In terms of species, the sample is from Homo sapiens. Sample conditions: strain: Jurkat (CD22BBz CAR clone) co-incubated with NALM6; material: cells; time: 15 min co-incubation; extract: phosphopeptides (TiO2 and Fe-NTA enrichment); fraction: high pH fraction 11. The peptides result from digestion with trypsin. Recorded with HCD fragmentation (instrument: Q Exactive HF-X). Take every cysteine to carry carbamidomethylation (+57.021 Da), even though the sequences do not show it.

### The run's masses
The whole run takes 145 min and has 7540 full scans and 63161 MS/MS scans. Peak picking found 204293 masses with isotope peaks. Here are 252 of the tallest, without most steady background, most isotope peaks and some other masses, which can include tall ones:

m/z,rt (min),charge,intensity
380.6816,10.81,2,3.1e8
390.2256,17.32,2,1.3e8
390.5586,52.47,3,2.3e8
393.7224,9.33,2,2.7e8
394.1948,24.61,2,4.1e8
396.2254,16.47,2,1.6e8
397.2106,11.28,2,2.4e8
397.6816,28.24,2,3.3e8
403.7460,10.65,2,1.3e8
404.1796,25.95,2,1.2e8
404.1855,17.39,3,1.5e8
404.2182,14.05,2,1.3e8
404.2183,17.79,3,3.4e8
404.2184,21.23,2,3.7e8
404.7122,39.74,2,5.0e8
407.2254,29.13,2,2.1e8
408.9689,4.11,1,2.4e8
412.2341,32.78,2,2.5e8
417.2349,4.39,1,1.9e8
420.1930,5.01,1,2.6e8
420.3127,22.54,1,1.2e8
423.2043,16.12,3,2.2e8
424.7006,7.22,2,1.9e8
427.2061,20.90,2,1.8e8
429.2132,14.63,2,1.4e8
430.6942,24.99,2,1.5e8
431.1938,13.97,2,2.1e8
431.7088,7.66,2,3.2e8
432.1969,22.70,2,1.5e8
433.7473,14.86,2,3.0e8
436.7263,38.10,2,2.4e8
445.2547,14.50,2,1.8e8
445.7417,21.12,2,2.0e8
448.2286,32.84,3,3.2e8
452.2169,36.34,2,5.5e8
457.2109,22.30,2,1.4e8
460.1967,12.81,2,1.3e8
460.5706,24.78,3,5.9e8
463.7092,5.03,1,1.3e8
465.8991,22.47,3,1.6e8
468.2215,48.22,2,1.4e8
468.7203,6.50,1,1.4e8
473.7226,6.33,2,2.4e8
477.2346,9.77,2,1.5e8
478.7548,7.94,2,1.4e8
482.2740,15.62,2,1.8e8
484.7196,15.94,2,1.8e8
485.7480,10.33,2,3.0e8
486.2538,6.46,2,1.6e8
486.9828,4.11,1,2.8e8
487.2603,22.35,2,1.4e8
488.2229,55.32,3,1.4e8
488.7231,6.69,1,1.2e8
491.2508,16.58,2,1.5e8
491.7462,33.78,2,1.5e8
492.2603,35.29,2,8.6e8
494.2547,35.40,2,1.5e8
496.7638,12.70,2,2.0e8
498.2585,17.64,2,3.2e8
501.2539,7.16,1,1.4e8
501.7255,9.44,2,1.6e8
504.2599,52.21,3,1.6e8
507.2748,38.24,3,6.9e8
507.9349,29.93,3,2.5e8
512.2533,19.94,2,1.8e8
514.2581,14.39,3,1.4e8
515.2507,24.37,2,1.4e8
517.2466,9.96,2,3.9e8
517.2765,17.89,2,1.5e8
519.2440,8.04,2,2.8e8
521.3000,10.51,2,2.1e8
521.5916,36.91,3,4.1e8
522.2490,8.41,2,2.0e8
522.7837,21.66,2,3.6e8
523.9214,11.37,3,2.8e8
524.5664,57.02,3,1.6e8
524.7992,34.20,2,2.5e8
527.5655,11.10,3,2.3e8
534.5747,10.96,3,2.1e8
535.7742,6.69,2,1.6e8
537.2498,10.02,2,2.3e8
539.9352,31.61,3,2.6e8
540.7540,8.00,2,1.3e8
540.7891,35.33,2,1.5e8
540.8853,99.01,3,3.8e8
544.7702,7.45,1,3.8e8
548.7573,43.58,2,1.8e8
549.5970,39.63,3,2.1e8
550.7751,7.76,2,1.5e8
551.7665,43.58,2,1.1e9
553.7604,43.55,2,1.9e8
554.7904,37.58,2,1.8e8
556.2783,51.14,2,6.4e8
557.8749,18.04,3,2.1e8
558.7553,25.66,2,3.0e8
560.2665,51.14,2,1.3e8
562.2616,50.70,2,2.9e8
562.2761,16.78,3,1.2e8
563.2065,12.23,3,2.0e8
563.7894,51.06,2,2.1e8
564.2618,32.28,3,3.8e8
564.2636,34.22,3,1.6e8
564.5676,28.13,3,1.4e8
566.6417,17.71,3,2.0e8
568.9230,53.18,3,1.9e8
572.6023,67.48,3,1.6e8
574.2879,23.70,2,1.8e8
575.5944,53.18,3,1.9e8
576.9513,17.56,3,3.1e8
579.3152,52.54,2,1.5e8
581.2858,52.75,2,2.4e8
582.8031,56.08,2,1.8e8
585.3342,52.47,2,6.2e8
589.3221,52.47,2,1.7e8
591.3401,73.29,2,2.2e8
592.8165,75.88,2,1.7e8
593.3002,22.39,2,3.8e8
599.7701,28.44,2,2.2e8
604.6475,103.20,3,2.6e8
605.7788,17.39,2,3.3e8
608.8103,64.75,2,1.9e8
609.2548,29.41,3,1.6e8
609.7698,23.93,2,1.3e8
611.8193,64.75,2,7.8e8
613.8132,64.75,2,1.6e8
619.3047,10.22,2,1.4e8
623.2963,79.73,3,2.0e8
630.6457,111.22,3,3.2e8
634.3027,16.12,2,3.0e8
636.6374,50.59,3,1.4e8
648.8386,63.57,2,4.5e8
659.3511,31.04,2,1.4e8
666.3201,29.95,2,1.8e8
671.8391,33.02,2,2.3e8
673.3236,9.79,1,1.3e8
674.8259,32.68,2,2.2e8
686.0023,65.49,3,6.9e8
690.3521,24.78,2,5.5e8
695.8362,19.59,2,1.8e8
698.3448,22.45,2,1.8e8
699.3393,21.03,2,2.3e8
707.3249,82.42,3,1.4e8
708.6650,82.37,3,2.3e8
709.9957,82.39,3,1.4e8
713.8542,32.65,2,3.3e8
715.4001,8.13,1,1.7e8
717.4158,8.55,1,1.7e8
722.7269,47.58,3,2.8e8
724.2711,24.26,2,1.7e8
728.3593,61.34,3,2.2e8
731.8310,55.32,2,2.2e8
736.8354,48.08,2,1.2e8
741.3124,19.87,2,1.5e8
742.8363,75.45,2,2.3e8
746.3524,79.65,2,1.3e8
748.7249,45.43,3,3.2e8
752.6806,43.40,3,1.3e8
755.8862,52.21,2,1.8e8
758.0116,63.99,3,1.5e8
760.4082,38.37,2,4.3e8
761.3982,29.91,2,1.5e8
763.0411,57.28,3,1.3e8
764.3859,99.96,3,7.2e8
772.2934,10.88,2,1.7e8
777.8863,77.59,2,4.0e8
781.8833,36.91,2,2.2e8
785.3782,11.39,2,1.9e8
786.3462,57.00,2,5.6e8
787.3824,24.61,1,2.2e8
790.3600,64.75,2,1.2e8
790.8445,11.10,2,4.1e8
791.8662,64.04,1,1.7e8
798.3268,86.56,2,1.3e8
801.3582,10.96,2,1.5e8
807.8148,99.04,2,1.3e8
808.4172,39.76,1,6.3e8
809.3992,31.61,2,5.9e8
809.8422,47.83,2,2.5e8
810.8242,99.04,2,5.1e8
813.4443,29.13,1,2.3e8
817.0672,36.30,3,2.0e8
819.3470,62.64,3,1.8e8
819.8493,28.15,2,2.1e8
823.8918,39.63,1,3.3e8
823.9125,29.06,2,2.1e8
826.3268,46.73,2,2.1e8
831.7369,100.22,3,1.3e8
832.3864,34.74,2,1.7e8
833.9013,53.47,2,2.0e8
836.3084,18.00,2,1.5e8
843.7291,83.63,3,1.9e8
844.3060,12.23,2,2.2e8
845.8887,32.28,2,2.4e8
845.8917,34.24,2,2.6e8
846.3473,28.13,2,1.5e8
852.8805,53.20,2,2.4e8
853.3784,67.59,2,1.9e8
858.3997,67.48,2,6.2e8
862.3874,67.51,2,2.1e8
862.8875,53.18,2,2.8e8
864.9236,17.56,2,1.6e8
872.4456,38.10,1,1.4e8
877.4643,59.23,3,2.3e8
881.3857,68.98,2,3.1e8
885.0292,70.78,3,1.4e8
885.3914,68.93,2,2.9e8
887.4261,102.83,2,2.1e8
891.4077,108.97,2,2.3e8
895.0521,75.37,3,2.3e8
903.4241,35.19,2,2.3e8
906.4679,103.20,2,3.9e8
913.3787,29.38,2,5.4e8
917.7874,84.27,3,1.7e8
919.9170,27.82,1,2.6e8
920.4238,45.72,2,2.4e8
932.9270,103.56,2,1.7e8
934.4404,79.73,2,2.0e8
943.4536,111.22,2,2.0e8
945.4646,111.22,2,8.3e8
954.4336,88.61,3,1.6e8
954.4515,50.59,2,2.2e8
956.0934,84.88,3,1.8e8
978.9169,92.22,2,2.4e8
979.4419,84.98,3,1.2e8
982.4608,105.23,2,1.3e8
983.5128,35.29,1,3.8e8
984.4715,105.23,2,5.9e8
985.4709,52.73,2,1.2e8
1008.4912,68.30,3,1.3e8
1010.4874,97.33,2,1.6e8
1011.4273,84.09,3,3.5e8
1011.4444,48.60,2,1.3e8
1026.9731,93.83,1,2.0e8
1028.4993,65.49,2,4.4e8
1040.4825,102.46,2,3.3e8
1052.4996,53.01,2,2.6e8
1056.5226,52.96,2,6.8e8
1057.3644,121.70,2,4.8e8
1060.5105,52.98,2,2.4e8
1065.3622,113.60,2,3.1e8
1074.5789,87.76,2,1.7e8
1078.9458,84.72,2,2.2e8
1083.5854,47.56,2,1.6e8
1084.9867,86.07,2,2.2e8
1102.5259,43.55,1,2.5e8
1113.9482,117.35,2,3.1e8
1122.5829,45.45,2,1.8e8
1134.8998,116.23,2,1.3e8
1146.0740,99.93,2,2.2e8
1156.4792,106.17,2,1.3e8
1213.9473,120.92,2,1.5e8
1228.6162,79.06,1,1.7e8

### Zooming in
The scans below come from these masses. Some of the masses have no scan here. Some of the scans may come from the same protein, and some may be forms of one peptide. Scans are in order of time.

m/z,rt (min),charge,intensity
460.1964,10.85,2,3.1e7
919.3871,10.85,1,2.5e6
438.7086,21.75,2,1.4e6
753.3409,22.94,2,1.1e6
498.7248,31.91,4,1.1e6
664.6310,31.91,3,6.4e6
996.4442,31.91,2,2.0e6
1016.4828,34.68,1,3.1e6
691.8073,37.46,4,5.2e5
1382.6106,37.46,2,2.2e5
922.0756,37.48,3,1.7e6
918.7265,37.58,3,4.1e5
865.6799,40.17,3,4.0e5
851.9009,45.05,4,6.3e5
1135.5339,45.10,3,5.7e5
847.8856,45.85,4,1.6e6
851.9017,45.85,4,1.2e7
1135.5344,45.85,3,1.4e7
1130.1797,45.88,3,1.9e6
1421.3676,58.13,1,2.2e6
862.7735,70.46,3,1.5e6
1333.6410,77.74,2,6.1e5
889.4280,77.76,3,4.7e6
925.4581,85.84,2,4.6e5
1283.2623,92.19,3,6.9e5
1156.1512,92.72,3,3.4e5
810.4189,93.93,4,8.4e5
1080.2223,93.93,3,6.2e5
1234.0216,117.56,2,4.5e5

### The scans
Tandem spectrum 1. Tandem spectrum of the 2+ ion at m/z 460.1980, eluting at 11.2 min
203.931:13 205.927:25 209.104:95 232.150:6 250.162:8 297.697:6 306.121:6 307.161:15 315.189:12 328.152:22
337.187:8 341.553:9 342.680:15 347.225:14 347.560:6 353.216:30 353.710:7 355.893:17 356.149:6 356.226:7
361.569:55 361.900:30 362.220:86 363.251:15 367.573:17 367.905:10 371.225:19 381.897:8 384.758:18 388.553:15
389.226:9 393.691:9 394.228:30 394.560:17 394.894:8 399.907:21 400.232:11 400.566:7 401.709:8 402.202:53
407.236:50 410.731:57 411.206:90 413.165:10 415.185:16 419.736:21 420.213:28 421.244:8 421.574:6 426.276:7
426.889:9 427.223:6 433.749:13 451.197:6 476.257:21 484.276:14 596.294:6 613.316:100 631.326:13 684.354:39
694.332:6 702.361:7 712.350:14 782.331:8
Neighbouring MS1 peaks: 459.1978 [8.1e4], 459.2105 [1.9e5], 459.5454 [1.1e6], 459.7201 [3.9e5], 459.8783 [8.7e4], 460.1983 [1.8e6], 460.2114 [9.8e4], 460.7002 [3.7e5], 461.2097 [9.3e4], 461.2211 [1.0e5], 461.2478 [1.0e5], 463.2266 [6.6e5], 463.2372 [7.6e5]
Call: HAHS[Phospho]PER[Label:13C(6)]
ID confidence: very high
From: VWFA and cache domain-containing protein 1 (CACHD1, Q5VU97)
What each peak is: 613.316 y5-H3PO4, 209.104 b2, 411.206 p-H3PO4²⁺, 407.236 y3, 684.354 y6-H3PO4, 328.152 b3-H2O, 476.257 y4-H3PO4, 415.185 b4-H3PO4, 307.161 y5-H3PO4²⁺, 342.680 y6-H3PO4²⁺, 389.226 y3-H2O, 782.331 y6, 451.197 p-H2O²⁺, 356.149 y5²⁺

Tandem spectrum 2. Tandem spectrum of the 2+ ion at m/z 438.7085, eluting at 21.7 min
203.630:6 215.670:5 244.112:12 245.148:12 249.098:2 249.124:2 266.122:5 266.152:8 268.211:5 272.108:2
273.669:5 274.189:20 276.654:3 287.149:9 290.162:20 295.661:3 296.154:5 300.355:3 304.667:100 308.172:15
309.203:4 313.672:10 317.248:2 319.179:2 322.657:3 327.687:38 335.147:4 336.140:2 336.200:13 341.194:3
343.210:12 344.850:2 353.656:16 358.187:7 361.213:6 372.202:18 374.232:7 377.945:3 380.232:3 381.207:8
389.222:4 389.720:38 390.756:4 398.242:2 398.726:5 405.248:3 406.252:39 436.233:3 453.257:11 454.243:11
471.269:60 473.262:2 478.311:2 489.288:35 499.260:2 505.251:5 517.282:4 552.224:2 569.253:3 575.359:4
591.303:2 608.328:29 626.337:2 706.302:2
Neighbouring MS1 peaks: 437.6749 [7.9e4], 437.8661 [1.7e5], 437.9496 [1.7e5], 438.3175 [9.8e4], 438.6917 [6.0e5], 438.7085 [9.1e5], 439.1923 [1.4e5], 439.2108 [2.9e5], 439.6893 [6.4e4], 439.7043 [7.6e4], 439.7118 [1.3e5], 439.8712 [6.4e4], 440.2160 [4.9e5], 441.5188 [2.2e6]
Call: GLHQS[Phospho]VR
ID confidence: very high
From: Centrosome-associated protein CEP250 (CEP250, Q9BV73)
What each peak is: 304.667 y5-H3PO4²⁺, 471.269 y4-H3PO4, 389.720 p-H3PO4²⁺, 608.328 y5-H3PO4, 290.162 b3-H2O, 274.189 y2, 353.656 y5²⁺, 308.172 b3, 343.210 y3-H3PO4, 361.213 y6-H3PO4²⁺, 505.251 b5-H3PO4, 436.233 b4, 569.253 y4, 552.224 y4-NH3, 706.302 y5

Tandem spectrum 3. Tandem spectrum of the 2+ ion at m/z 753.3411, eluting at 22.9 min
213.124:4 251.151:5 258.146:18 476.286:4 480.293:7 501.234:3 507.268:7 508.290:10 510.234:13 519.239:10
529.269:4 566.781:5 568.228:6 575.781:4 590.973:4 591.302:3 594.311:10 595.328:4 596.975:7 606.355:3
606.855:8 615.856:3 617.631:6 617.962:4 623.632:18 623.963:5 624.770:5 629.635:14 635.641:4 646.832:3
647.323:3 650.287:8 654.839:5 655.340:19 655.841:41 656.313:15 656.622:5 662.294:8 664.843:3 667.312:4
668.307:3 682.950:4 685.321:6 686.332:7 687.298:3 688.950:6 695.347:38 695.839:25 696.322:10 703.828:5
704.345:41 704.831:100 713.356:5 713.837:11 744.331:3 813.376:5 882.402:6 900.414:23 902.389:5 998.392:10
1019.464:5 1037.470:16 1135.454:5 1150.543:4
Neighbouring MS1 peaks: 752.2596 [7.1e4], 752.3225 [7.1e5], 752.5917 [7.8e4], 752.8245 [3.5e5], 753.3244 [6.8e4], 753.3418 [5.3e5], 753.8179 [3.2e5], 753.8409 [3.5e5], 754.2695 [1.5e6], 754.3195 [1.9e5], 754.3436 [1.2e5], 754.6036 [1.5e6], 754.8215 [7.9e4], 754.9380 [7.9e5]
Call: SAVLHSQS[Phospho]SSSSSR[Label:13C(6)]
ID confidence: low
Alternative assignments: SAVLHSQSS[Phospho]SSSSR[Label:13C(6)] - very low; SAVLHS[Phospho]QSSSSSSR[Label:13C(6)] - very low
The site of the modification is ambiguous.
From: Chromodomain-helicase-DNA-binding protein 1-like (CHD1L, Q86WJ1), if the peptide is right
What each peak is under the best match: 704.345 p-H3PO4²⁺, 900.414 y9-H3PO4, 258.146 b3, 1037.470 y10-H3PO4, 519.239 y10-H3PO4²⁺, 998.392 y9, 508.290 b5, 480.293 a5, 568.228 y10²⁺, 685.321 y7-H3PO4, 1135.454 y10, 624.770 y11²⁺, 813.376 y8-H3PO4, 595.328 b6, 575.781 y11-H3PO4²⁺, 529.269 y5, 744.331 p-H2O²⁺

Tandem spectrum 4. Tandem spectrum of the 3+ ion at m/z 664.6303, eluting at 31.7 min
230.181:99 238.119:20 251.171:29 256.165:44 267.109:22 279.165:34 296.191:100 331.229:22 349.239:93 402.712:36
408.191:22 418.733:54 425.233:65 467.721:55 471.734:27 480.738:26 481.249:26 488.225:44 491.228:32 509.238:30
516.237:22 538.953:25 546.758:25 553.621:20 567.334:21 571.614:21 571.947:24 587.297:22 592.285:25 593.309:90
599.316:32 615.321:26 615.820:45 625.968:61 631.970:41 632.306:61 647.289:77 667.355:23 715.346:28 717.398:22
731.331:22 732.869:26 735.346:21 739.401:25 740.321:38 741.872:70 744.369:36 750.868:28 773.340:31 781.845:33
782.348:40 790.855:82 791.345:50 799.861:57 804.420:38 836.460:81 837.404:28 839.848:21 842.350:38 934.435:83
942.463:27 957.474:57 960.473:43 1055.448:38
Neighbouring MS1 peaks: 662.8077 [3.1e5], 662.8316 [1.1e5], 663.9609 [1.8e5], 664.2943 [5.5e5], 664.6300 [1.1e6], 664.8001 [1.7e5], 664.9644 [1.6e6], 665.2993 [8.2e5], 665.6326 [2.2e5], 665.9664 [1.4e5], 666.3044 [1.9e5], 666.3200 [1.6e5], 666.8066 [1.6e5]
Call: YK[Label:2H(4)]EIEHSS[Phospho]PPSHS[Phospho]PK[Label:2H(4)]T
ID confidence: moderate
Alternative assignments: YK[Label:2H(4)]EIEHS[Phospho]SPPSHS[Phospho]PK[Label:2H(4)]T - very low
The site of the modification is ambiguous.
From: Lysosomal cholesterol signaling protein (GPR155, Q7Z3F1)
What each peak is under the best match: 296.191 b2, 349.239 y3, 934.435 y8, 836.460 y8-H3PO4, 425.233 b3, 632.306 p-H3PO4³⁺ iso1, 799.861 y14-H3PO4²⁺, 467.721 y8²⁺, 418.733 y8-H3PO4²⁺, 960.473 b8-H3PO4, 631.970 p-H3PO4³⁺, 804.420 b6, 740.321 y6, 402.712 b6²⁺, 279.165 b2-NH3, 773.340 b13-H3PO4²⁺, 509.238 EIEH internal, 480.738 b8-H3PO4²⁺, 739.401 y7-H3PO4, 667.355 b5, 331.229 y3-H2O, 516.237 y4, 735.346 y13-H3PO4²⁺, 839.848 y14-H2O²⁺

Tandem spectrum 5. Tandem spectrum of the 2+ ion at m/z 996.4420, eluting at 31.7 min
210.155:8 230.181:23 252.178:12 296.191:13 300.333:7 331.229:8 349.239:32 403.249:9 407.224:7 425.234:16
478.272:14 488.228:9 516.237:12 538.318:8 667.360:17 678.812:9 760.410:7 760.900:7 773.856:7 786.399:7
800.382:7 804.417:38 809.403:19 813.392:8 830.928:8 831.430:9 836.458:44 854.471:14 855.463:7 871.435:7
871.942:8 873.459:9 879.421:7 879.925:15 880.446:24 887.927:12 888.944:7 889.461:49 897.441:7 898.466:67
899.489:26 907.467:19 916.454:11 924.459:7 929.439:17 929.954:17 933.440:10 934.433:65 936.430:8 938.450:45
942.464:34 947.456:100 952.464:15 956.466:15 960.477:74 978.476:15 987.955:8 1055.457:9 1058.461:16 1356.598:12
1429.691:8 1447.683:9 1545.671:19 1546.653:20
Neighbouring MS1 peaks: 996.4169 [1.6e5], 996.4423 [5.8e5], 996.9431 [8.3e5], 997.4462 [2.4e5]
Call: YK[Label:2H(4)]EIEHSS[Phospho]PPSHS[Phospho]PK[Label:2H(4)]T
ID confidence: high
From: Lysosomal cholesterol signaling protein (GPR155, Q7Z3F1)
What each peak is: 947.456 p-H3PO4²⁺, 960.477 b8-H3PO4, 934.433 y8, 836.458 y8-H3PO4, 804.417 b6, 349.239 y3, 230.181 PK[Label:2H(4)] internal, 1545.671 b13-H3PO4, 667.360 b5, 425.234 b3, 296.191 b2, 516.237 y4, 887.927 b15-H3PO4²⁺, 1356.598 y12-H3PO4, 538.318 b4, 331.229 y3-H2O, 407.224 b3-H2O

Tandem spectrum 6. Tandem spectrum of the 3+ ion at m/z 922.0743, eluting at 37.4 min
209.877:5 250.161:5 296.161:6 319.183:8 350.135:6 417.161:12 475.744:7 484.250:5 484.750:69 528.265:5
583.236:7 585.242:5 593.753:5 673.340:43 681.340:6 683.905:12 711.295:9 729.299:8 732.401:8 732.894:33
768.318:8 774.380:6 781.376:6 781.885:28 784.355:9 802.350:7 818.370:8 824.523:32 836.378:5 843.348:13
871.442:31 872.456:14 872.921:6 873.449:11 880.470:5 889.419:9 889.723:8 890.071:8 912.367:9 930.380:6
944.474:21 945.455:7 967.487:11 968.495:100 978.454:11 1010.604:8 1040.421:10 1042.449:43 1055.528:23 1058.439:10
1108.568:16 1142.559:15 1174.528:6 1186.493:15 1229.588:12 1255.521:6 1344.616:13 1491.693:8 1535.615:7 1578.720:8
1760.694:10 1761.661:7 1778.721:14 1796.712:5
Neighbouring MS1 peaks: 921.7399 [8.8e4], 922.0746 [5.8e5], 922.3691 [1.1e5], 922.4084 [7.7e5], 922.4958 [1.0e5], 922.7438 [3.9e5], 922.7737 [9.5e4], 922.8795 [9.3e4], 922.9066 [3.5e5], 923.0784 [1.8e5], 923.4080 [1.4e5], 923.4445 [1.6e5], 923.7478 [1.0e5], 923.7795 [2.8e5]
Call: SR[Label:13C(6)]S[Phospho]PSQNSQQSFDSSSPPTPQCHK[Label:2H(4)]
ID confidence: very high
From: Breakpoint cluster region protein (BCR, P11274)
What each peak is: 968.495 y8, 484.750 y8²⁺, 673.340 y5, 871.442 y7, 1055.528 y9, 1142.559 y10, 1186.493 b10, 1778.721 b16-H2O, 1344.616 y12, 843.348 b7, 417.161 b3, 1229.588 y11, 1058.439 b9, 1040.421 b9-H2O, 912.367 b8-H2O, 711.295 b6-H2O, 889.419 p-H3PO4³⁺, 1578.720 y14, 729.299 b6, 319.183 b3-H3PO4, 1491.693 y13, 768.318 b13²⁺, 475.744 y8-H2O²⁺, 1535.615 b13, 583.236 b5-H2O, 350.135 SFD internal, 296.161 PPT internal, 1174.528 y21²⁺, 1255.521 b11-H2O, 774.380 y6, 930.380 b8, 585.242 b10-NH3²⁺, 250.161 b2, 593.753 b10²⁺, 528.265 y9²⁺, 1796.712 b16

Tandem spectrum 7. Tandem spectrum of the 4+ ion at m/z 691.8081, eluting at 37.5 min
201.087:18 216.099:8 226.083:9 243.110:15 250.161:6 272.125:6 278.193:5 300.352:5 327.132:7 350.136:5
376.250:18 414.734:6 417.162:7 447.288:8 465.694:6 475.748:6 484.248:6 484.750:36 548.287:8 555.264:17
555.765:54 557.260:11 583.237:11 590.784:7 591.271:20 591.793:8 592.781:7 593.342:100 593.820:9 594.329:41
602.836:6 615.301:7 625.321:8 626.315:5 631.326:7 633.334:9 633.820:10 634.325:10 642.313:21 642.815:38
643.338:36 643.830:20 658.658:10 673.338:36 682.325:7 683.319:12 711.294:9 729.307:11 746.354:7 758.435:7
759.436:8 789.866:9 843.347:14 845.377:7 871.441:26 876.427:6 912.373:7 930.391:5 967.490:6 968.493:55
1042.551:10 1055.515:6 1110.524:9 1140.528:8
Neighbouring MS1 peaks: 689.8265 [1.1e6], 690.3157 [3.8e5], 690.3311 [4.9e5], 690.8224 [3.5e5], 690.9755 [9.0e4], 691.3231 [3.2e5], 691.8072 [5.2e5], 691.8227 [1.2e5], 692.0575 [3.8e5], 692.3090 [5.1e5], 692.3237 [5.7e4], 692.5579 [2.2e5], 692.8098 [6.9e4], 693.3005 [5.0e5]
The same neutral mass as scan 6, in a different charge state and at about the same time. Recurring here: scan 6's b6, b7, b8, y5, y7, y8, y8²⁺ and y9.
Call: SR[Label:13C(6)]S[Phospho]PSQNSQQSFDSSSPPTPQCHK[Label:2H(4)]
ID confidence: high
From: Breakpoint cluster region protein (BCR, P11274)
What each peak is: 968.493 y8, 484.750 y8²⁺, 673.338 y5, 871.441 y7, 843.347 b7, 729.307 b6, 583.237 b5-H2O, 711.294 b6-H2O, 789.866 y14²⁺, 845.377 y15-NH3²⁺, 417.162 b3, 912.373 b8-H2O, 615.301 y11²⁺, 746.354 y13²⁺, 631.326 b6-H3PO4, 272.125 SSP internal, 1055.515 y9, 465.694 b8²⁺, 475.748 y8-H2O²⁺, 250.161 b2, 930.391 b8, 350.136 SFD internal

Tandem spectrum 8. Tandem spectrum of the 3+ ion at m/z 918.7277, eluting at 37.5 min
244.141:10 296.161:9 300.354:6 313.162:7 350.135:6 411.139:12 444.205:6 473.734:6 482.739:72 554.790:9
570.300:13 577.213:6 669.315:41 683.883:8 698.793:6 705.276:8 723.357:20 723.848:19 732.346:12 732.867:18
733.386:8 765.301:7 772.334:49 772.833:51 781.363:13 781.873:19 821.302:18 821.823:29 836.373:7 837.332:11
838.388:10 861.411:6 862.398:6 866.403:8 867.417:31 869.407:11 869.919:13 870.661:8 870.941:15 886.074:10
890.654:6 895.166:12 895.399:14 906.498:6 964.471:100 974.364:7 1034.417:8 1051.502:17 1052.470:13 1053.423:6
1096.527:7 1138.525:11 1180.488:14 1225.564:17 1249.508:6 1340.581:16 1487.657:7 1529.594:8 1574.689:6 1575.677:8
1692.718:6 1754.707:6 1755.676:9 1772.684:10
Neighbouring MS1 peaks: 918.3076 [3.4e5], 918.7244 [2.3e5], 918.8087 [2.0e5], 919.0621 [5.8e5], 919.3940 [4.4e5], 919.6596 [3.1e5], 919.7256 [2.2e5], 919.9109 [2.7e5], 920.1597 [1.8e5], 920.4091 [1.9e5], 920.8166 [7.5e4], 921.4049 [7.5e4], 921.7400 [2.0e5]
Call: SRS[Phospho]PSQNSQQSFDSSSPPTPQCHK
ID confidence: high
From: Breakpoint cluster region protein (BCR, P11274)
What each peak is: 964.471 y8, 482.739 y8²⁺, 669.315 y5, 867.417 y7, 1051.502 y9, 1225.564 y11, 1340.581 y12, 895.399 b17-H3PO4²⁺, 1180.488 b10, 411.139 b3, 1138.525 y10, 837.332 b7, 1772.684 b16-H2O, 886.074 p-H3PO4³⁺, 244.141 b2, 296.161 PPT internal, 705.276 b6-H2O, 1529.594 b13, 1034.417 b9-H2O, 313.162 b3-H3PO4, 765.301 b13²⁺, 1487.657 y13, 1249.508 b11-H2O, 444.205 y3, 577.213 b5-H2O, 1692.718 b16-H3PO4, 1574.689 y14, 473.734 y8-H2O²⁺, 698.793 b12-H2O²⁺, 350.135 SFD internal

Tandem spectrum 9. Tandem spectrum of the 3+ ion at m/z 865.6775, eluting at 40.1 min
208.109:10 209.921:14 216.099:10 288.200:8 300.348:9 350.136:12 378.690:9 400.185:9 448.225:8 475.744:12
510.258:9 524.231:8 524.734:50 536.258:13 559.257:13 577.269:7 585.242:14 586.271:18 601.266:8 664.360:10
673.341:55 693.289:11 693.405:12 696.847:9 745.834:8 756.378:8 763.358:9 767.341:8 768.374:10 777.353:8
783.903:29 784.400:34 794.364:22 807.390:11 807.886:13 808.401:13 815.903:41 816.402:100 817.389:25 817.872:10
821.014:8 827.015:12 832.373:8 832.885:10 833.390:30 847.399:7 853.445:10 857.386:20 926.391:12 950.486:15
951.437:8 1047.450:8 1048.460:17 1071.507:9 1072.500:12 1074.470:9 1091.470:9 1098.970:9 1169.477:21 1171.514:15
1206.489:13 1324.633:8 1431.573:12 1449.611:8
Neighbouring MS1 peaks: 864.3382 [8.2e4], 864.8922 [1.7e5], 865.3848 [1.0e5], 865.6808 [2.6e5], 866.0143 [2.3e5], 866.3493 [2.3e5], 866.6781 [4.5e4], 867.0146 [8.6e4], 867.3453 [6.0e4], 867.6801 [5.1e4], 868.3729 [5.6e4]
Call: SPSQNSQQSFDSSS[Phospho]PPT[Phospho]PQCHK[Label:2H(4)]
ID confidence: low
Alternative assignments: SPSQNSQQSFDS[Phospho]SSPPT[Phospho]PQCHK[Label:2H(4)] - very low; SPSQNSQQSFDSS[Phospho]SPPT[Phospho]PQCHK[Label:2H(4)] - very low; SPSQNSQQS[Phospho]FDSSSPPT[Phospho]PQCHK[Label:2H(4)] - very low
The site of the modification is ambiguous.
From: Breakpoint cluster region protein (BCR, P11274)
What each peak is under the best match: 673.341 y5, 524.734 y8²⁺, 857.386 b8, 1048.460 y8, 950.486 y8-H3PO4, 559.257 y4-NH3, 1206.489 b11, 475.744 y8-H3PO4²⁺, 926.391 b9-H2O, 350.136 SFD internal, 853.445 y7-H3PO4, 400.185 b4, 1091.470 b10, 1074.470 b10-NH3, 378.690 y6-H3PO4²⁺, 1449.611 b14-H3PO4, 448.225 y3, 288.200 y2, 601.266 b6, 756.378 y6-H3PO4

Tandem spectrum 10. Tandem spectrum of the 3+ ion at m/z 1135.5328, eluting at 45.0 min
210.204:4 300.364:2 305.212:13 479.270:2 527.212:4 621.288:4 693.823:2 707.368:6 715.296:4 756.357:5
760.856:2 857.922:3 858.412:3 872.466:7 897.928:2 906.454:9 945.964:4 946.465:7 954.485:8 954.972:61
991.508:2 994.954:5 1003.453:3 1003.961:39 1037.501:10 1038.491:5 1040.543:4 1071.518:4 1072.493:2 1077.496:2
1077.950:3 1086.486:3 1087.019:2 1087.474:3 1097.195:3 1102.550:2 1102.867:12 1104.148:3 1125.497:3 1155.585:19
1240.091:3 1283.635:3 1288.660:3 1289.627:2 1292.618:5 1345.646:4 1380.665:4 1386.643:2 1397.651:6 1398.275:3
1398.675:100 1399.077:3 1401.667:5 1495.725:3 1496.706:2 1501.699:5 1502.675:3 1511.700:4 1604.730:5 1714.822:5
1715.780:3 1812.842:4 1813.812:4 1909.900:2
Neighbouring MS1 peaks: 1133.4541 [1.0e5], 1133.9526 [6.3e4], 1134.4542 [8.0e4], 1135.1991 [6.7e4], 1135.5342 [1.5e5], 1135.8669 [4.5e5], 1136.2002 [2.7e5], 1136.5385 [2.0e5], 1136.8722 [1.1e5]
Call: ASASR[Label:13C(6)]PQPAPADGADPPPAEEPEAR[Label:13C(6)]PDGEGS[Phospho]PGK[Label:2H(4)]
ID confidence: high
From: Breakpoint cluster region protein (BCR, P11274)
What each peak is: 1398.675 b15, 954.972 y19-H3PO4²⁺, 1003.961 y19²⁺, 1155.585 b12, 305.212 y3, 1102.867 p-H3PO4³⁺, 906.454 y18-H3PO4²⁺, 872.466 b9, 994.954 y19-H2O²⁺, 1714.822 y17-H3PO4, 1501.699 b31-H3PO4²⁺, 715.296 y7, 1380.665 b15-H2O, 621.288 PPPAEE internal, 527.212 PADGAD internal, 1040.543 b11, 1345.646 b27²⁺, 1495.725 b16, 1283.635 b14, 1125.497 y22²⁺, 1288.660 y13-H3PO4, 857.922 y17-H3PO4²⁺, 1715.780 y16, 693.823 y13²⁺, 1386.643 y13, 991.508 y10-H3PO4, 479.270 b5

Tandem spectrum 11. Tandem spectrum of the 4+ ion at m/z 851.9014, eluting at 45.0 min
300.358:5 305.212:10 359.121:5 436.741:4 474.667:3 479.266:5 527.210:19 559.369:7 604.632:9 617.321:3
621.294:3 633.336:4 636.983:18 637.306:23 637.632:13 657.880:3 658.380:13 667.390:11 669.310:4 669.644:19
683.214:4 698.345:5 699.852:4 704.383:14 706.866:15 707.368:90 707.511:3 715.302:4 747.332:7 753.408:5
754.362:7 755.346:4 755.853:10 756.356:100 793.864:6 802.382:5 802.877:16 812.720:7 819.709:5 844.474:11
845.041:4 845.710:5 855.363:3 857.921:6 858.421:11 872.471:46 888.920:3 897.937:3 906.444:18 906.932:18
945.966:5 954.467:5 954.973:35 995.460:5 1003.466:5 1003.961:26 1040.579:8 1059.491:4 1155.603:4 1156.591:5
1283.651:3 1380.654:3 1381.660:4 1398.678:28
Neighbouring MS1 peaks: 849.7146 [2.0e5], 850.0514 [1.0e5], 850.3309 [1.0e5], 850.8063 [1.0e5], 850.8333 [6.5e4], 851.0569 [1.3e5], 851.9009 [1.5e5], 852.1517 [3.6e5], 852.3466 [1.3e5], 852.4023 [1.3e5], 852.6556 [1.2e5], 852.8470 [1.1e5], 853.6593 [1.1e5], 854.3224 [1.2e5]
The same neutral mass as scan 10, in a different charge state and at about the same time. The peaks in common include scan 10's b5, b9, b12, b14, b15, y3, y7 and y19²⁺.
Call: ASASR[Label:13C(6)]PQPAPADGADPPPAEEPEAR[Label:13C(6)]PDGEGS[Phospho]PGK[Label:2H(4)]
ID confidence: high
From: Breakpoint cluster region protein (BCR, P11274)
What each peak is: 872.471 b9, 954.973 y19-H3PO4²⁺, 1398.678 b15, 1003.961 y19²⁺, 637.306 y18³⁺, 669.644 y19³⁺, 527.210 PADGAD internal, 906.444 y18-H3PO4²⁺, 704.383 b7, 858.421 y17-H3PO4²⁺ iso1, 844.474 a9, 305.212 y3, 1040.579 b11, 857.921 y17-H3PO4²⁺, 359.121 DGAD internal, 995.460 y19-NH3²⁺, 479.266 b5, 436.741 b9²⁺, 699.852 b15²⁺, 845.041 y25³⁺, 715.302 y7, 1155.603 b12, 1381.660 b15-NH3, 617.321 y7-H3PO4, 1380.654 b15-H2O, 621.294 PPPAEE internal, 1283.651 b14

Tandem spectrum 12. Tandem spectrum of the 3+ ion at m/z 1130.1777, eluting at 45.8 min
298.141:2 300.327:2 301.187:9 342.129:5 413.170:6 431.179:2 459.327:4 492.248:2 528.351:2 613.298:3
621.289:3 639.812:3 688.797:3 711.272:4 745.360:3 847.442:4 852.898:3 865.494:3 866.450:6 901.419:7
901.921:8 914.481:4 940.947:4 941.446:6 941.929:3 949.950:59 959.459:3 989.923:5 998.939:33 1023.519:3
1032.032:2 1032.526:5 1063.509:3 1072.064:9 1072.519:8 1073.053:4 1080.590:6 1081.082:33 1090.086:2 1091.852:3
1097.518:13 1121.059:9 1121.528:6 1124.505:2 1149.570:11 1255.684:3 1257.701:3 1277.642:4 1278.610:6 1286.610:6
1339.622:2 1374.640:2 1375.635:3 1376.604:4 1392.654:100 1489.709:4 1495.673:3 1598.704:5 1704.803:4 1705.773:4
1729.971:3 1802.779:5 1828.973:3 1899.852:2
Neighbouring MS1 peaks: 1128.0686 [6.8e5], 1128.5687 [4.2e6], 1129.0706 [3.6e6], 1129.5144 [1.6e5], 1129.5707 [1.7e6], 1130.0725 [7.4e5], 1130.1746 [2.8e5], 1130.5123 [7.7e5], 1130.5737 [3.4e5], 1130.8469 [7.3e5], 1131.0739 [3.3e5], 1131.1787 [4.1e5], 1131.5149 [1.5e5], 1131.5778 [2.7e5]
Call: ASASRPQPAPADGADPPPAEEPEARPDGEGS[Phospho]PGK
ID confidence: high
From: Breakpoint cluster region protein (BCR, P11274)
What each peak is: 1392.654 b15, 949.950 y19-H3PO4²⁺, 998.939 y19²⁺, 1097.518 p-H3PO4³⁺, 1149.570 b12, 301.187 y3, 901.921 y18-H3PO4²⁺ iso1, 901.419 y18-H3PO4²⁺, 1278.610 y13-H3PO4, 866.450 b9, 989.923 y19-H2O²⁺, 1802.779 y17, 1376.604 y13, 1704.803 y17-H3PO4, 711.272 y7, 1277.642 b14, 1489.709 b16, 621.289 PPPAEE internal, 613.298 y7-H3PO4, 745.360 b16²⁺, 688.797 y13²⁺, 852.898 y17-H3PO4²⁺, 1495.673 b31-H3PO4²⁺, 1375.635 b15-NH3, 639.812 y13-H3PO4²⁺, 1124.505 p-NH3³⁺, 1374.640 b15-H2O, 492.248 PPPAE internal, 1339.622 b27²⁺, 298.141 PAE internal

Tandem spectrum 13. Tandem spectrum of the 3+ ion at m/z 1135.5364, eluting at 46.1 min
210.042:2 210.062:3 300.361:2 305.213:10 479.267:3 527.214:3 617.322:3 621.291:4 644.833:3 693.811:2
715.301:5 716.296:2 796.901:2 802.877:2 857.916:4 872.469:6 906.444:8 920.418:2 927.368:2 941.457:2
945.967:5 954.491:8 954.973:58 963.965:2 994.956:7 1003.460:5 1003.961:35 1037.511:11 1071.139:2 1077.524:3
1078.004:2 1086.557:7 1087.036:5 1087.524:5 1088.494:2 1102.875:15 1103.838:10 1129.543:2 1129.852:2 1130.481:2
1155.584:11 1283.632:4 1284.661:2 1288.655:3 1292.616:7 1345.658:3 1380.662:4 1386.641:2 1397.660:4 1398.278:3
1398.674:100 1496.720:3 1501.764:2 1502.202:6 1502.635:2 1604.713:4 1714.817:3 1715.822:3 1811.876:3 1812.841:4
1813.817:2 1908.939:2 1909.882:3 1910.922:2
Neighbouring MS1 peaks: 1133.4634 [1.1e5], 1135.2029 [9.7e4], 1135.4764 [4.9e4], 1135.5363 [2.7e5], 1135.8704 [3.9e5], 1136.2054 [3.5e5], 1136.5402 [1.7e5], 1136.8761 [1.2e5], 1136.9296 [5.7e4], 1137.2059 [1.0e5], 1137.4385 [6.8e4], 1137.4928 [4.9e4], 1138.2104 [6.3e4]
The same precursor as scan 10. Shared peaks include scan 10's b14, b15, b27²⁺, y3, y7, y13, y13²⁺ and y19²⁺.
Call: ASASR[Label:13C(6)]PQPAPADGADPPPAEEPEAR[Label:13C(6)]PDGEGS[Phospho]PGK[Label:2H(4)]
ID confidence: high
From: Breakpoint cluster region protein (BCR, P11274)
What each peak is: 1398.674 b15, 954.973 y19-H3PO4²⁺, 1003.961 y19²⁺, 1102.875 p-H3PO4³⁺, 1155.584 b12, 305.213 y3, 906.444 y18-H3PO4²⁺, 994.956 y19-H2O²⁺, 872.469 b9, 715.301 y7, 1283.632 b14, 621.291 PPPAEE internal, 1380.662 b15-H2O, 857.916 y17-H3PO4²⁺, 1715.822 y17-H3PO4 iso1, 617.322 y7-H3PO4, 1811.876 y18-H3PO4, 644.833 y13-H3PO4²⁺, 1714.817 y17-H3PO4, 1288.655 y13-H3PO4, 527.214 PADGAD internal, 1345.658 b27²⁺, 479.267 b5, 1909.882 y18, 1088.494 y21-NH3²⁺, 1129.852 p-NH3³⁺, 796.901 b17²⁺, 1386.641 y13, 1129.543 p-H2O³⁺, 927.368 y9, 693.811 y13²⁺, 1908.939 y19-H3PO4

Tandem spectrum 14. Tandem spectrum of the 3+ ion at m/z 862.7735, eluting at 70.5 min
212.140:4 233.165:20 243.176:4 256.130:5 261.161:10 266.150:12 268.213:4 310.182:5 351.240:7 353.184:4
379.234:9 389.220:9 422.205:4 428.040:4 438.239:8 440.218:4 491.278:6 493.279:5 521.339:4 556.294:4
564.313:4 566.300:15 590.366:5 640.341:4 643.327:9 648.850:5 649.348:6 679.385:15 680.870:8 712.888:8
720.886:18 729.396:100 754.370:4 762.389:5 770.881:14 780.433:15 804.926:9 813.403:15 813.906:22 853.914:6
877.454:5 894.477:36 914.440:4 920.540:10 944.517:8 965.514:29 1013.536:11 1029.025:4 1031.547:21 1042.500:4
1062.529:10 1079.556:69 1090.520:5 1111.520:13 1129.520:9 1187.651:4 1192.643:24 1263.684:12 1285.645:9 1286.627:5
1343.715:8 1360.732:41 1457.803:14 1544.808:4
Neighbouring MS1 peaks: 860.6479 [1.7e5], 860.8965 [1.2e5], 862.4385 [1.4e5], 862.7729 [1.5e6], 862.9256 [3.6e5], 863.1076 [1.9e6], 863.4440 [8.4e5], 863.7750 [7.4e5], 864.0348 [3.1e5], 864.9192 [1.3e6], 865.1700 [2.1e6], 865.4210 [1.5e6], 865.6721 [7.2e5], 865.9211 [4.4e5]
Call: FLQK[Label:2H(4)]S[Phospho]PEQSPPAINANTLQQER[Label:13C(6)]
ID confidence: very high
From: Lysosomal cholesterol signaling protein (GPR155, Q7Z3F1)
What each peak is: 729.396 y13²⁺, 1079.556 y9, 1360.732 y12, 894.477 y7, 965.514 y8, 1192.643 y10, 1031.547 b9-H3PO4, 233.165 a2, 720.886 y13-NH3²⁺, 780.433 y6, 679.385 y5, 566.300 y4, 1111.520 b9-H2O, 266.150 PPA internal, 1263.684 y11, 261.161 b2, 1062.529 y9-NH3, 1129.520 b9, 389.220 b3, 379.234 PPAI internal, 438.239 y3, 1343.715 y12-NH3, 680.870 y12²⁺, 944.517 b8-H3PO4, 649.348 b12-H3PO4²⁺ iso1, 493.279 PPAIN internal, 877.454 y7-NH3, 590.366 b5-H3PO4, 310.182 y2, 648.850 b12-H3PO4²⁺, 521.339 b4, 564.313 PPAINA internal, 914.440 b7, 1042.500 b8, 1544.808 y14, 353.184 SPPA internal

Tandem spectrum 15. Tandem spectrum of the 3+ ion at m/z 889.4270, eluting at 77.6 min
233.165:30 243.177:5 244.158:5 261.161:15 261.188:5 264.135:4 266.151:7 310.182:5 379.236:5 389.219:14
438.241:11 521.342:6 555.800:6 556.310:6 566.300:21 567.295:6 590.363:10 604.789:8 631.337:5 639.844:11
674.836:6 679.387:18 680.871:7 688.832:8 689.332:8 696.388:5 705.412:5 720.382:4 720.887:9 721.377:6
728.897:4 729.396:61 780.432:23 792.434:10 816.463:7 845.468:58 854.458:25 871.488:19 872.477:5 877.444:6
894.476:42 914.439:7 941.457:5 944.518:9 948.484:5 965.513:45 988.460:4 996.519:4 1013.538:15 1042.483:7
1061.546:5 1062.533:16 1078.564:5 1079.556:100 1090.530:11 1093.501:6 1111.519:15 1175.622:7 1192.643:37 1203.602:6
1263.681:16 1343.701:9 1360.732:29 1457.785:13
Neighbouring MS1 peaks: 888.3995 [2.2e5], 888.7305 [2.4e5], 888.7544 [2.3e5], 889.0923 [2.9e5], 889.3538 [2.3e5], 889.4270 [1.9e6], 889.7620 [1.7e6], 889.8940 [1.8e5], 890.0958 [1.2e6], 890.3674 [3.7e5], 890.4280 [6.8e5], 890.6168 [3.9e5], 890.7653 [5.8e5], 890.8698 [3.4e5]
Against scan 14, this peptide measures about 79.96 Da heavier. Shared peaks include that scan's y7, y8, y9, y10, y11, y12, y12²⁺ and y13²⁺.
Call: FLQK[Label:2H(4)]S[Phospho]PEQS[Phospho]PPAINANTLQQER[Label:13C(6)]
ID confidence: very high
From: Lysosomal cholesterol signaling protein (GPR155, Q7Z3F1)
What each peak is: 1079.556 y9, 729.396 y13²⁺, 965.513 y8, 894.476 y7, 1192.643 y10, 233.165 a2, 1360.732 y12, 780.432 y6, 566.300 y4, 679.387 y5, 1062.533 y9-NH3, 1263.681 y11, 1111.519 b9-H3PO4, 261.161 b2, 389.219 b3, 1457.785 y13, 438.241 y3, 590.363 b5-H3PO4, 720.887 y13-NH3²⁺, 1343.701 y12-NH3, 944.518 b8-H3PO4, 689.332 b12-H3PO4²⁺ iso1, 688.832 b12-H3PO4²⁺, 604.789 b10-H3PO4²⁺, 1042.483 b8, 914.439 b7, 1175.622 y10-NH3, 266.151 PPA internal, 816.463 b7-H3PO4, 680.871 y12²⁺, 877.444 y7-NH3, 521.342 b4, 310.182 y2, 379.236 PPAI internal, 261.188 QK[Label:2H(4)] internal, 1061.546 y9-H2O, 948.484 y8-NH3, 941.457 y16²⁺

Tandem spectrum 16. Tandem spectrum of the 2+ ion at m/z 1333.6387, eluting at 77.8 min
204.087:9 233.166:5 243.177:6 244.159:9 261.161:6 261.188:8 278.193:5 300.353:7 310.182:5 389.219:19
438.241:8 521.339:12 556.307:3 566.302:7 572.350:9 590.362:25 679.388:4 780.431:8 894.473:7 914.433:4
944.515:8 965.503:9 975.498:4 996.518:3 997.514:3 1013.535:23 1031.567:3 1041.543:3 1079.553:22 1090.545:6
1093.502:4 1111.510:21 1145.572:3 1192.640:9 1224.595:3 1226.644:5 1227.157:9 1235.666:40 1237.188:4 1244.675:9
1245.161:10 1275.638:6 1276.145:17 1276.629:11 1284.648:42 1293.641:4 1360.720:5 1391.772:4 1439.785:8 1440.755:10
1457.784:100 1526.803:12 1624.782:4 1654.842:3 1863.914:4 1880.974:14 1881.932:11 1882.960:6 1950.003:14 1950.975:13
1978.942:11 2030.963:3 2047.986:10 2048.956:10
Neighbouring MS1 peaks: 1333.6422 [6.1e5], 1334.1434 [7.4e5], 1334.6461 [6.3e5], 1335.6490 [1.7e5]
The same neutral mass as scan 15, in a different charge state and at about the same time. The peaks in common include scan 15's y5, y6, y7, y8, y9, y10, y12 and y13.
Call: FLQK[Label:2H(4)]S[Phospho]PEQS[Phospho]PPAINANTLQQER[Label:13C(6)]
ID confidence: very high
From: Lysosomal cholesterol signaling protein (GPR155, Q7Z3F1)
What each peak is: 1457.784 y13, 1284.648 p-H3PO4²⁺, 590.362 b5-H3PO4, 1079.553 y9, 1111.510 b9-H3PO4, 389.219 b3, 1880.974 y17-H3PO4, 1526.803 y14-H3PO4, 521.339 b4, 1978.942 y17, 1440.755 y13-NH3, 1192.640 y10, 965.503 y8, 261.188 QK[Label:2H(4)] internal, 944.515 b8-H3PO4, 1439.785 y13-H2O, 780.431 y6, 438.241 y3, 894.473 y7, 566.302 y4, 261.161 b2, 1090.545 y19-H3PO4²⁺, 1360.720 y12, 310.182 y2, 233.166 a2, 914.433 b7, 679.388 y5, 1624.782 y14

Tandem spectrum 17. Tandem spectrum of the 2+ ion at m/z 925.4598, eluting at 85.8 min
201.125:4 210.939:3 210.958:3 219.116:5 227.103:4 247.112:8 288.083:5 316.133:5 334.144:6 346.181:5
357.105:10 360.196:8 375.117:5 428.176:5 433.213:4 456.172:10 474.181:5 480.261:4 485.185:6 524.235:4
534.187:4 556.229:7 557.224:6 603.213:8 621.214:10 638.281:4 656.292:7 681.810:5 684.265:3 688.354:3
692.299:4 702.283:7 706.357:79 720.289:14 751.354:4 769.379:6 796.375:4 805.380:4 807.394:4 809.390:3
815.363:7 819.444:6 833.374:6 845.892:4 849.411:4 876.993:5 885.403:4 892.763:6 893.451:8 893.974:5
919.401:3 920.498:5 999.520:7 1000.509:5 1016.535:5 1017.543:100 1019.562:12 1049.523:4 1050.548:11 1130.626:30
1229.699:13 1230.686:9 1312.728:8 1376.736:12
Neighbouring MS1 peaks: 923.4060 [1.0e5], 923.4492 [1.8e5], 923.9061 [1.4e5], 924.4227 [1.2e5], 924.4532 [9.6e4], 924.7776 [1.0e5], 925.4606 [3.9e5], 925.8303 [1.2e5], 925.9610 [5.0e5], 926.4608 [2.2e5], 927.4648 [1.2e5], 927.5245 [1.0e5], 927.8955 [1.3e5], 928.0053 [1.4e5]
Call: DGDSVM[Oxidation]VLPTIPEEEAK[Label:2H(4)]
ID confidence: very high
From: Peroxiredoxin-6 (PRDX6, P30041)
What each peak is: 1017.543 y9, 706.357 y6, 1130.626 y10, 720.289 b7, 1229.699 y11, 1376.736 y12, 621.214 b6, 456.172 b5-H2O, 357.105 b4-H2O, 360.196 M[Oxidation]VL internal, 247.112 VM[Oxidation] internal, 603.213 b6-H2O, 1312.728 y12-CH4SO, 999.520 y9-H2O, 702.283 b7-H2O, 815.363 b8-H2O, 556.229 PEEEA internal, 656.292 b7-CH4SO, 334.144 SVM[Oxidation] internal, 769.379 b8-CH4SO, 819.444 y7, 833.374 b8, 557.224 b6-CH4SO, 920.498 y8, 316.133 SVM[Oxidation]-H2O internal, 346.181 VM[Oxidation]V internal, 375.117 b4, 474.181 b5, 288.083 b3, 219.116 VM[Oxidation]-CO internal, 1000.509 y9-NH3, 227.103 PE internal, 480.261 y4, 433.213 SVM[Oxidation]V internal, 805.380 a8, 688.354 y6-H2O

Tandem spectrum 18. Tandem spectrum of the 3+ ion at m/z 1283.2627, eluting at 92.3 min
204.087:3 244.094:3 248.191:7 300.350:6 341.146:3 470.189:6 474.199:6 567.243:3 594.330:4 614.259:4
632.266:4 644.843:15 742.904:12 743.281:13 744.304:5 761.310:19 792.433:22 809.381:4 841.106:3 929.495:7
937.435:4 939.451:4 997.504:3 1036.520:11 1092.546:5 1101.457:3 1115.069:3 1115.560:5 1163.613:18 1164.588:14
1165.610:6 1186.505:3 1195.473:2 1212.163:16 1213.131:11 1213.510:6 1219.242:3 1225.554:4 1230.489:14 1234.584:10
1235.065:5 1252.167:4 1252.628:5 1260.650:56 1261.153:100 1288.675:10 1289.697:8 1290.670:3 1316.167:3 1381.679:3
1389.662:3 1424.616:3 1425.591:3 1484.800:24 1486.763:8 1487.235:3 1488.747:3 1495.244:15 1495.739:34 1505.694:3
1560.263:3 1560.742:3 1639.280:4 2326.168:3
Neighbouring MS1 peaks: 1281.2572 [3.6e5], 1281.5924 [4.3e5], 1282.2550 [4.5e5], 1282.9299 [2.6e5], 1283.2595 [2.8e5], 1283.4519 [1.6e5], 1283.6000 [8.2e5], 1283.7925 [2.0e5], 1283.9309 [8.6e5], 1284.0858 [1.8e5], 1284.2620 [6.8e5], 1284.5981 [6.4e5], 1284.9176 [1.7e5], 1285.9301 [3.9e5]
Call: AS[Phospho]FGEGTEPDQEPPPPYQEQVPVPVYHPTPSQTR[Label:13C(6)]
ID confidence: moderate
Alternative assignments: ASFGEGT[Phospho]EPDQEPPPPYQEQVPVPVYHPTPSQTR[Label:13C(6)] - very low
The site of the modification is ambiguous.
From: RING finger protein 11 (RNF11, Q9Y3C5)
What each peak is under the best match: 1261.153 y22²⁺ iso1, 1260.650 y22²⁺, 1495.739 y26²⁺ iso1, 1484.800 y13, 792.433 y7, 761.310 b8-H3PO4, 1163.613 y20²⁺, 644.843 y11²⁺, 1495.244 y26²⁺, 1230.489 b12-H3PO4, 742.904 y13²⁺, 1288.675 y11, 929.495 y8, 474.199 b5-H3PO4, 470.189 EPDQ internal, 1092.546 y9, 632.266 b7-H3PO4, 594.330 y5, 341.146 PDQ internal, 1101.457 b11-H3PO4, 1115.069 y19²⁺, 567.243 PDQEP internal, 2326.168 y20, 244.094 DQ internal, 1424.616 b14-H3PO4, 1316.167 y23-H2O²⁺

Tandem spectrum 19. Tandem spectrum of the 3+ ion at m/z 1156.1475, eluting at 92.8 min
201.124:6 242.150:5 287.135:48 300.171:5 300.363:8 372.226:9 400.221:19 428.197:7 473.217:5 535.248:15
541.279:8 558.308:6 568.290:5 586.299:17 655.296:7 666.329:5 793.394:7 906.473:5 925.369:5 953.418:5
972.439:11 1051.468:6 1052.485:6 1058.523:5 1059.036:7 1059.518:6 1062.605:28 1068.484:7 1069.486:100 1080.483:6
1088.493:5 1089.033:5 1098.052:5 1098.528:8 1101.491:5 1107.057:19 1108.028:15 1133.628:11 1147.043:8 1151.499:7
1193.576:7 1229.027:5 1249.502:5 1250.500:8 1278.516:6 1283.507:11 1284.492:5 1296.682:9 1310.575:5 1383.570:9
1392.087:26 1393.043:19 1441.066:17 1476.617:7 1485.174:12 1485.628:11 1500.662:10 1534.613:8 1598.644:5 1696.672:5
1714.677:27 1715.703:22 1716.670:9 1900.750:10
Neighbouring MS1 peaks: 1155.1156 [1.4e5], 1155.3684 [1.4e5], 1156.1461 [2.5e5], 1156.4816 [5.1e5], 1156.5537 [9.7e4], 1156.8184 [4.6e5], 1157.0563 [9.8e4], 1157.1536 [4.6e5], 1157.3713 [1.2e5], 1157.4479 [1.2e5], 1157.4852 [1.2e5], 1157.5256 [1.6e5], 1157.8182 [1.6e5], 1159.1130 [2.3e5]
Call: TGQIWPNDGEGAFHGDADGSFGT[Phospho]PPGYGCAADR[Label:13C(6)]
ID confidence: moderate
Alternative assignments: TGQIWPNDGEGAFHGDADGS[Phospho]FGTPPGYGCAADR[Label:13C(6)] - very low
The site of the modification is ambiguous.
From: Breakpoint cluster region protein (BCR, P11274)
What each peak is under the best match: 1069.486 y10, 287.135 b3, 1392.087 y28-H3PO4²⁺, 400.221 b4, 586.299 b5, 1441.066 y28²⁺, 535.248 y10²⁺, 972.439 y9, 1500.662 y15-H3PO4, 372.226 a4, 1250.500 y11, 655.296 y6, 558.308 a5, 1051.468 y10-H2O, 1080.483 b10-H2O, 1249.502 y24²⁺, 1598.644 y15, 666.329 b6-NH3, 568.290 b5-H2O, 300.171 IW internal, 242.150 QI internal, 1229.027 y25-H3PO4²⁺

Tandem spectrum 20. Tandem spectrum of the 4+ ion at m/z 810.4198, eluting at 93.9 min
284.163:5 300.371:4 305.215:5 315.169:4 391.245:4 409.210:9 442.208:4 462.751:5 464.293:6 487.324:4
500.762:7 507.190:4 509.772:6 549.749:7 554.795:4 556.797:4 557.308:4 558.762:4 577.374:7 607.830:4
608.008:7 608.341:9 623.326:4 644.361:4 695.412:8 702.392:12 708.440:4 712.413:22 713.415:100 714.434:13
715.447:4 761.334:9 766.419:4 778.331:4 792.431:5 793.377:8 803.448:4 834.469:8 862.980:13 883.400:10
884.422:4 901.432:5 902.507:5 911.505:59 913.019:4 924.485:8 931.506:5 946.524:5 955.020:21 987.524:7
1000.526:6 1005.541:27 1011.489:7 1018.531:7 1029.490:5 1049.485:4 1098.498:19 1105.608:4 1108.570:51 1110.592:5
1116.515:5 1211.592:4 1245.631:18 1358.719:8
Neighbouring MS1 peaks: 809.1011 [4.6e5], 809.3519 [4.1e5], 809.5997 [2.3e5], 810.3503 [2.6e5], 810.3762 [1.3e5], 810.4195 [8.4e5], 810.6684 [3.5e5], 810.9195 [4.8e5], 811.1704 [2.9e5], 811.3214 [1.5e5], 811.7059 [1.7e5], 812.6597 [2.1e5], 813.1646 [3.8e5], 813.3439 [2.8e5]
Call: R[Label:13C(6)]LDES[Phospho]LTQSLTSPGPVLLHPSPSTTQAASR[Label:13C(6)]
ID confidence: high
From: Centrosome-associated protein CEP250 (CEP250, Q9BV73)
What each peak is: 911.505 y18²⁺, 1108.570 y11, 1005.541 y20²⁺, 955.020 y19²⁺, 1098.498 b9-H2O, 1245.631 y12, 862.980 y17²⁺, 702.392 b6-H3PO4, 883.400 b7-H2O, 608.341 y18³⁺ iso1, 834.469 y16²⁺, 1358.719 y13, 924.485 y9, 1018.531 b9-H3PO4, 549.749 b9-H2O²⁺, 608.008 y18³⁺, 577.374 PGPVLL internal, 509.772 b9-H3PO4²⁺, 464.293 PGPVL internal, 931.506 b8-H3PO4, 462.751 y9²⁺, 902.507 y18-H2O²⁺, 946.524 y19-NH3²⁺, 901.432 b7, 1116.515 b9, 1029.490 b8, 1211.592 b10-H2O, 803.448 b7-H3PO4, 1105.608 y22²⁺, 442.208 b7-H2O²⁺, 558.762 b9²⁺, 884.422 b16²⁺, 391.245 b3, 554.795 y11²⁺, 623.326 y12²⁺

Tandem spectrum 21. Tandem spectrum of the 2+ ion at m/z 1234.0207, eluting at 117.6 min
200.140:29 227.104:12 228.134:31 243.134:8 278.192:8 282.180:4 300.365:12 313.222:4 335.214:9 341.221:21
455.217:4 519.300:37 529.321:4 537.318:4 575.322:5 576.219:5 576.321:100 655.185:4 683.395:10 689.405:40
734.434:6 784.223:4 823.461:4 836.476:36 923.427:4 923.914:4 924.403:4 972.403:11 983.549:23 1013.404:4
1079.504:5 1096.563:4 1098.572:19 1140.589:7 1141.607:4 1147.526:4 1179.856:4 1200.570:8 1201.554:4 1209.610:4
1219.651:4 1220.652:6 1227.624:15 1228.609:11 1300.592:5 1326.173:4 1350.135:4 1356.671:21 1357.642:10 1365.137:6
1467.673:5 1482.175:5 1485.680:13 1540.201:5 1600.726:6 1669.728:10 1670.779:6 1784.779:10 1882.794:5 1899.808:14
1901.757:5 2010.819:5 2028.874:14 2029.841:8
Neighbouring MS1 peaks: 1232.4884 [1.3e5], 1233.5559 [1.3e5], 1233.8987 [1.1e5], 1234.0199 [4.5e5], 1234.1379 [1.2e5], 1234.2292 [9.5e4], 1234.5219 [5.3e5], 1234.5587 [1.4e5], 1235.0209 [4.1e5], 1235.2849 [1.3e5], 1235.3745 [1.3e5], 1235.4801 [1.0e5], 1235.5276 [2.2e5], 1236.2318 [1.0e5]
Call: NLLEDDS[Phospho]DEEEDFFLGPSGPR[Label:13C(6)]
ID confidence: very high
From: Isoform 2 of Vesicle-associated membrane protein 4 (VAMP4, O75379-2)
What each peak is: 576.321 y6, 689.405 y7, 519.300 y5, 836.476 y8, 228.134 b2, 200.140 a2, 983.549 y9, 1356.671 y12, 341.221 b3, 1098.572 y10, 1227.624 y11, 1899.808 y17-H3PO4, 1784.779 y16-H3PO4, 1669.728 y15-H3PO4, 335.214 y3, 278.192 y2, 243.134 LE internal, 1600.726 y14, 1467.673 y13-H2O, 1013.404 b9-H3PO4, 1209.610 y11-H2O, 313.222 a3

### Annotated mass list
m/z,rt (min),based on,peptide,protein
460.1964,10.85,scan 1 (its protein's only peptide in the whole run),HAHS[Phospho]PER[Label:13C(6)],CACHD1 (rests on one peptide)
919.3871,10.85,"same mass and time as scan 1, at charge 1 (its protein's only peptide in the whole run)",HAHS[Phospho]PER[Label:13C(6)],CACHD1 (rests on one peptide)
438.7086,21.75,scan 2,GLHQS[Phospho]VR,CEP250
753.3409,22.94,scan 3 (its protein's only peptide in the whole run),SAVLHSQS[Phospho]SSSSSR[Label:13C(6)] (only a guess),"CHD1L, if the peptide is right (rests on one peptide)"
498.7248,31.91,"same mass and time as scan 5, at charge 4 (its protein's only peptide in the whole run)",YK[Label:2H(4)]EIEHSS[Phospho]PPSHS[Phospho]PK[Label:2H(4)]T,GPR155 (rests on one peptide)
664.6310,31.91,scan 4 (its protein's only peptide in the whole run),YK[Label:2H(4)]EIEHSS[Phospho]PPSHS[Phospho]PK[Label:2H(4)]T (site uncertain),GPR155 (rests on one peptide)
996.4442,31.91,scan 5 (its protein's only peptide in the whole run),YK[Label:2H(4)]EIEHSS[Phospho]PPSHS[Phospho]PK[Label:2H(4)]T,GPR155 (rests on one peptide)
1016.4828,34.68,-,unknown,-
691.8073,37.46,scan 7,SR[Label:13C(6)]S[Phospho]PSQNSQQSFDSSSPPTPQCHK[Label:2H(4)],BCR
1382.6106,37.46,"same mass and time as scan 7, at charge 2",SR[Label:13C(6)]S[Phospho]PSQNSQQSFDSSSPPTPQCHK[Label:2H(4)],BCR
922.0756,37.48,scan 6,SR[Label:13C(6)]S[Phospho]PSQNSQQSFDSSSPPTPQCHK[Label:2H(4)],BCR
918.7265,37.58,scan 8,SRS[Phospho]PSQNSQQSFDSSSPPTPQCHK,BCR
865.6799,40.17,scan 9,SPSQNSQQSFDSSS[Phospho]PPT[Phospho]PQCHK[Label:2H(4)] (site uncertain),BCR
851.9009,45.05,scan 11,ASASR[Label:13C(6)]PQPAPADGADPPPAEEPEAR[Label:13C(6)]PDGEGS[Phospho]PGK[Label:2H(4)],BCR
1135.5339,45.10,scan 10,ASASR[Label:13C(6)]PQPAPADGADPPPAEEPEAR[Label:13C(6)]PDGEGS[Phospho]PGK[Label:2H(4)],BCR
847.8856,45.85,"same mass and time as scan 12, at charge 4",ASASRPQPAPADGADPPPAEEPEARPDGEGS[Phospho]PGK,BCR
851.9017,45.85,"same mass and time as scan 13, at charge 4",ASASR[Label:13C(6)]PQPAPADGADPPPAEEPEAR[Label:13C(6)]PDGEGS[Phospho]PGK[Label:2H(4)],BCR
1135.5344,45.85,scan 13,ASASR[Label:13C(6)]PQPAPADGADPPPAEEPEAR[Label:13C(6)]PDGEGS[Phospho]PGK[Label:2H(4)],BCR
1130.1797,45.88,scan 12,ASASRPQPAPADGADPPPAEEPEARPDGEGS[Phospho]PGK,BCR
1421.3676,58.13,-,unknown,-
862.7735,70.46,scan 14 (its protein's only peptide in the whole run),FLQK[Label:2H(4)]S[Phospho]PEQSPPAINANTLQQER[Label:13C(6)],GPR155 (rests on one peptide)
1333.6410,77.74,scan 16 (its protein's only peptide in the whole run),FLQK[Label:2H(4)]S[Phospho]PEQS[Phospho]PPAINANTLQQER[Label:13C(6)],GPR155 (rests on one peptide)
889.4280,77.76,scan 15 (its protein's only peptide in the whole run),FLQK[Label:2H(4)]S[Phospho]PEQS[Phospho]PPAINANTLQQER[Label:13C(6)],GPR155 (rests on one peptide)
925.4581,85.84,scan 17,DGDSVM[Oxidation]VLPTIPEEEAK[Label:2H(4)],PRDX6
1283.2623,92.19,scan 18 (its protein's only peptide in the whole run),AS[Phospho]FGEGTEPDQEPPPPYQEQVPVPVYHPTPSQTR[Label:13C(6)] (site uncertain),RNF11 (rests on one peptide)
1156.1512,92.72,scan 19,TGQIWPNDGEGAFHGDADGSFGT[Phospho]PPGYGCAADR[Label:13C(6)] (site uncertain),BCR
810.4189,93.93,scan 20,R[Label:13C(6)]LDES[Phospho]LTQSLTSPGPVLLHPSPSTTQAASR[Label:13C(6)],CEP250
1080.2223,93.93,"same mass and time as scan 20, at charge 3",R[Label:13C(6)]LDES[Phospho]LTQSLTSPGPVLLHPSPSTTQAASR[Label:13C(6)],CEP250
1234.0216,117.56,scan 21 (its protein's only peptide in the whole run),NLLEDDS[Phospho]DEEEDFFLGPSGPR[Label:13C(6)],VAMP4 (rests on one peptide)

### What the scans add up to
- Scans 2 and 20: 2 peptides of Centrosome-associated protein CEP250 (CEP250, Q9BV73). These scans cover residues 2091-2097 and 2413-2442 of its 2442 residues.
- Scans 4, 5, 14, 15 and 16: 2 peptides of Lysosomal cholesterol signaling protein (GPR155, Q7Z3F1). These scans cover residues 833-870 of its 870 residues.
- Scans 6, 7, 8, 9, 10, 11, 12, 13 and 19: 4 peptides of Breakpoint cluster region protein (BCR, P11274). These scans cover residues 92-125, 367-390 and 410-442 of its 1271 residues.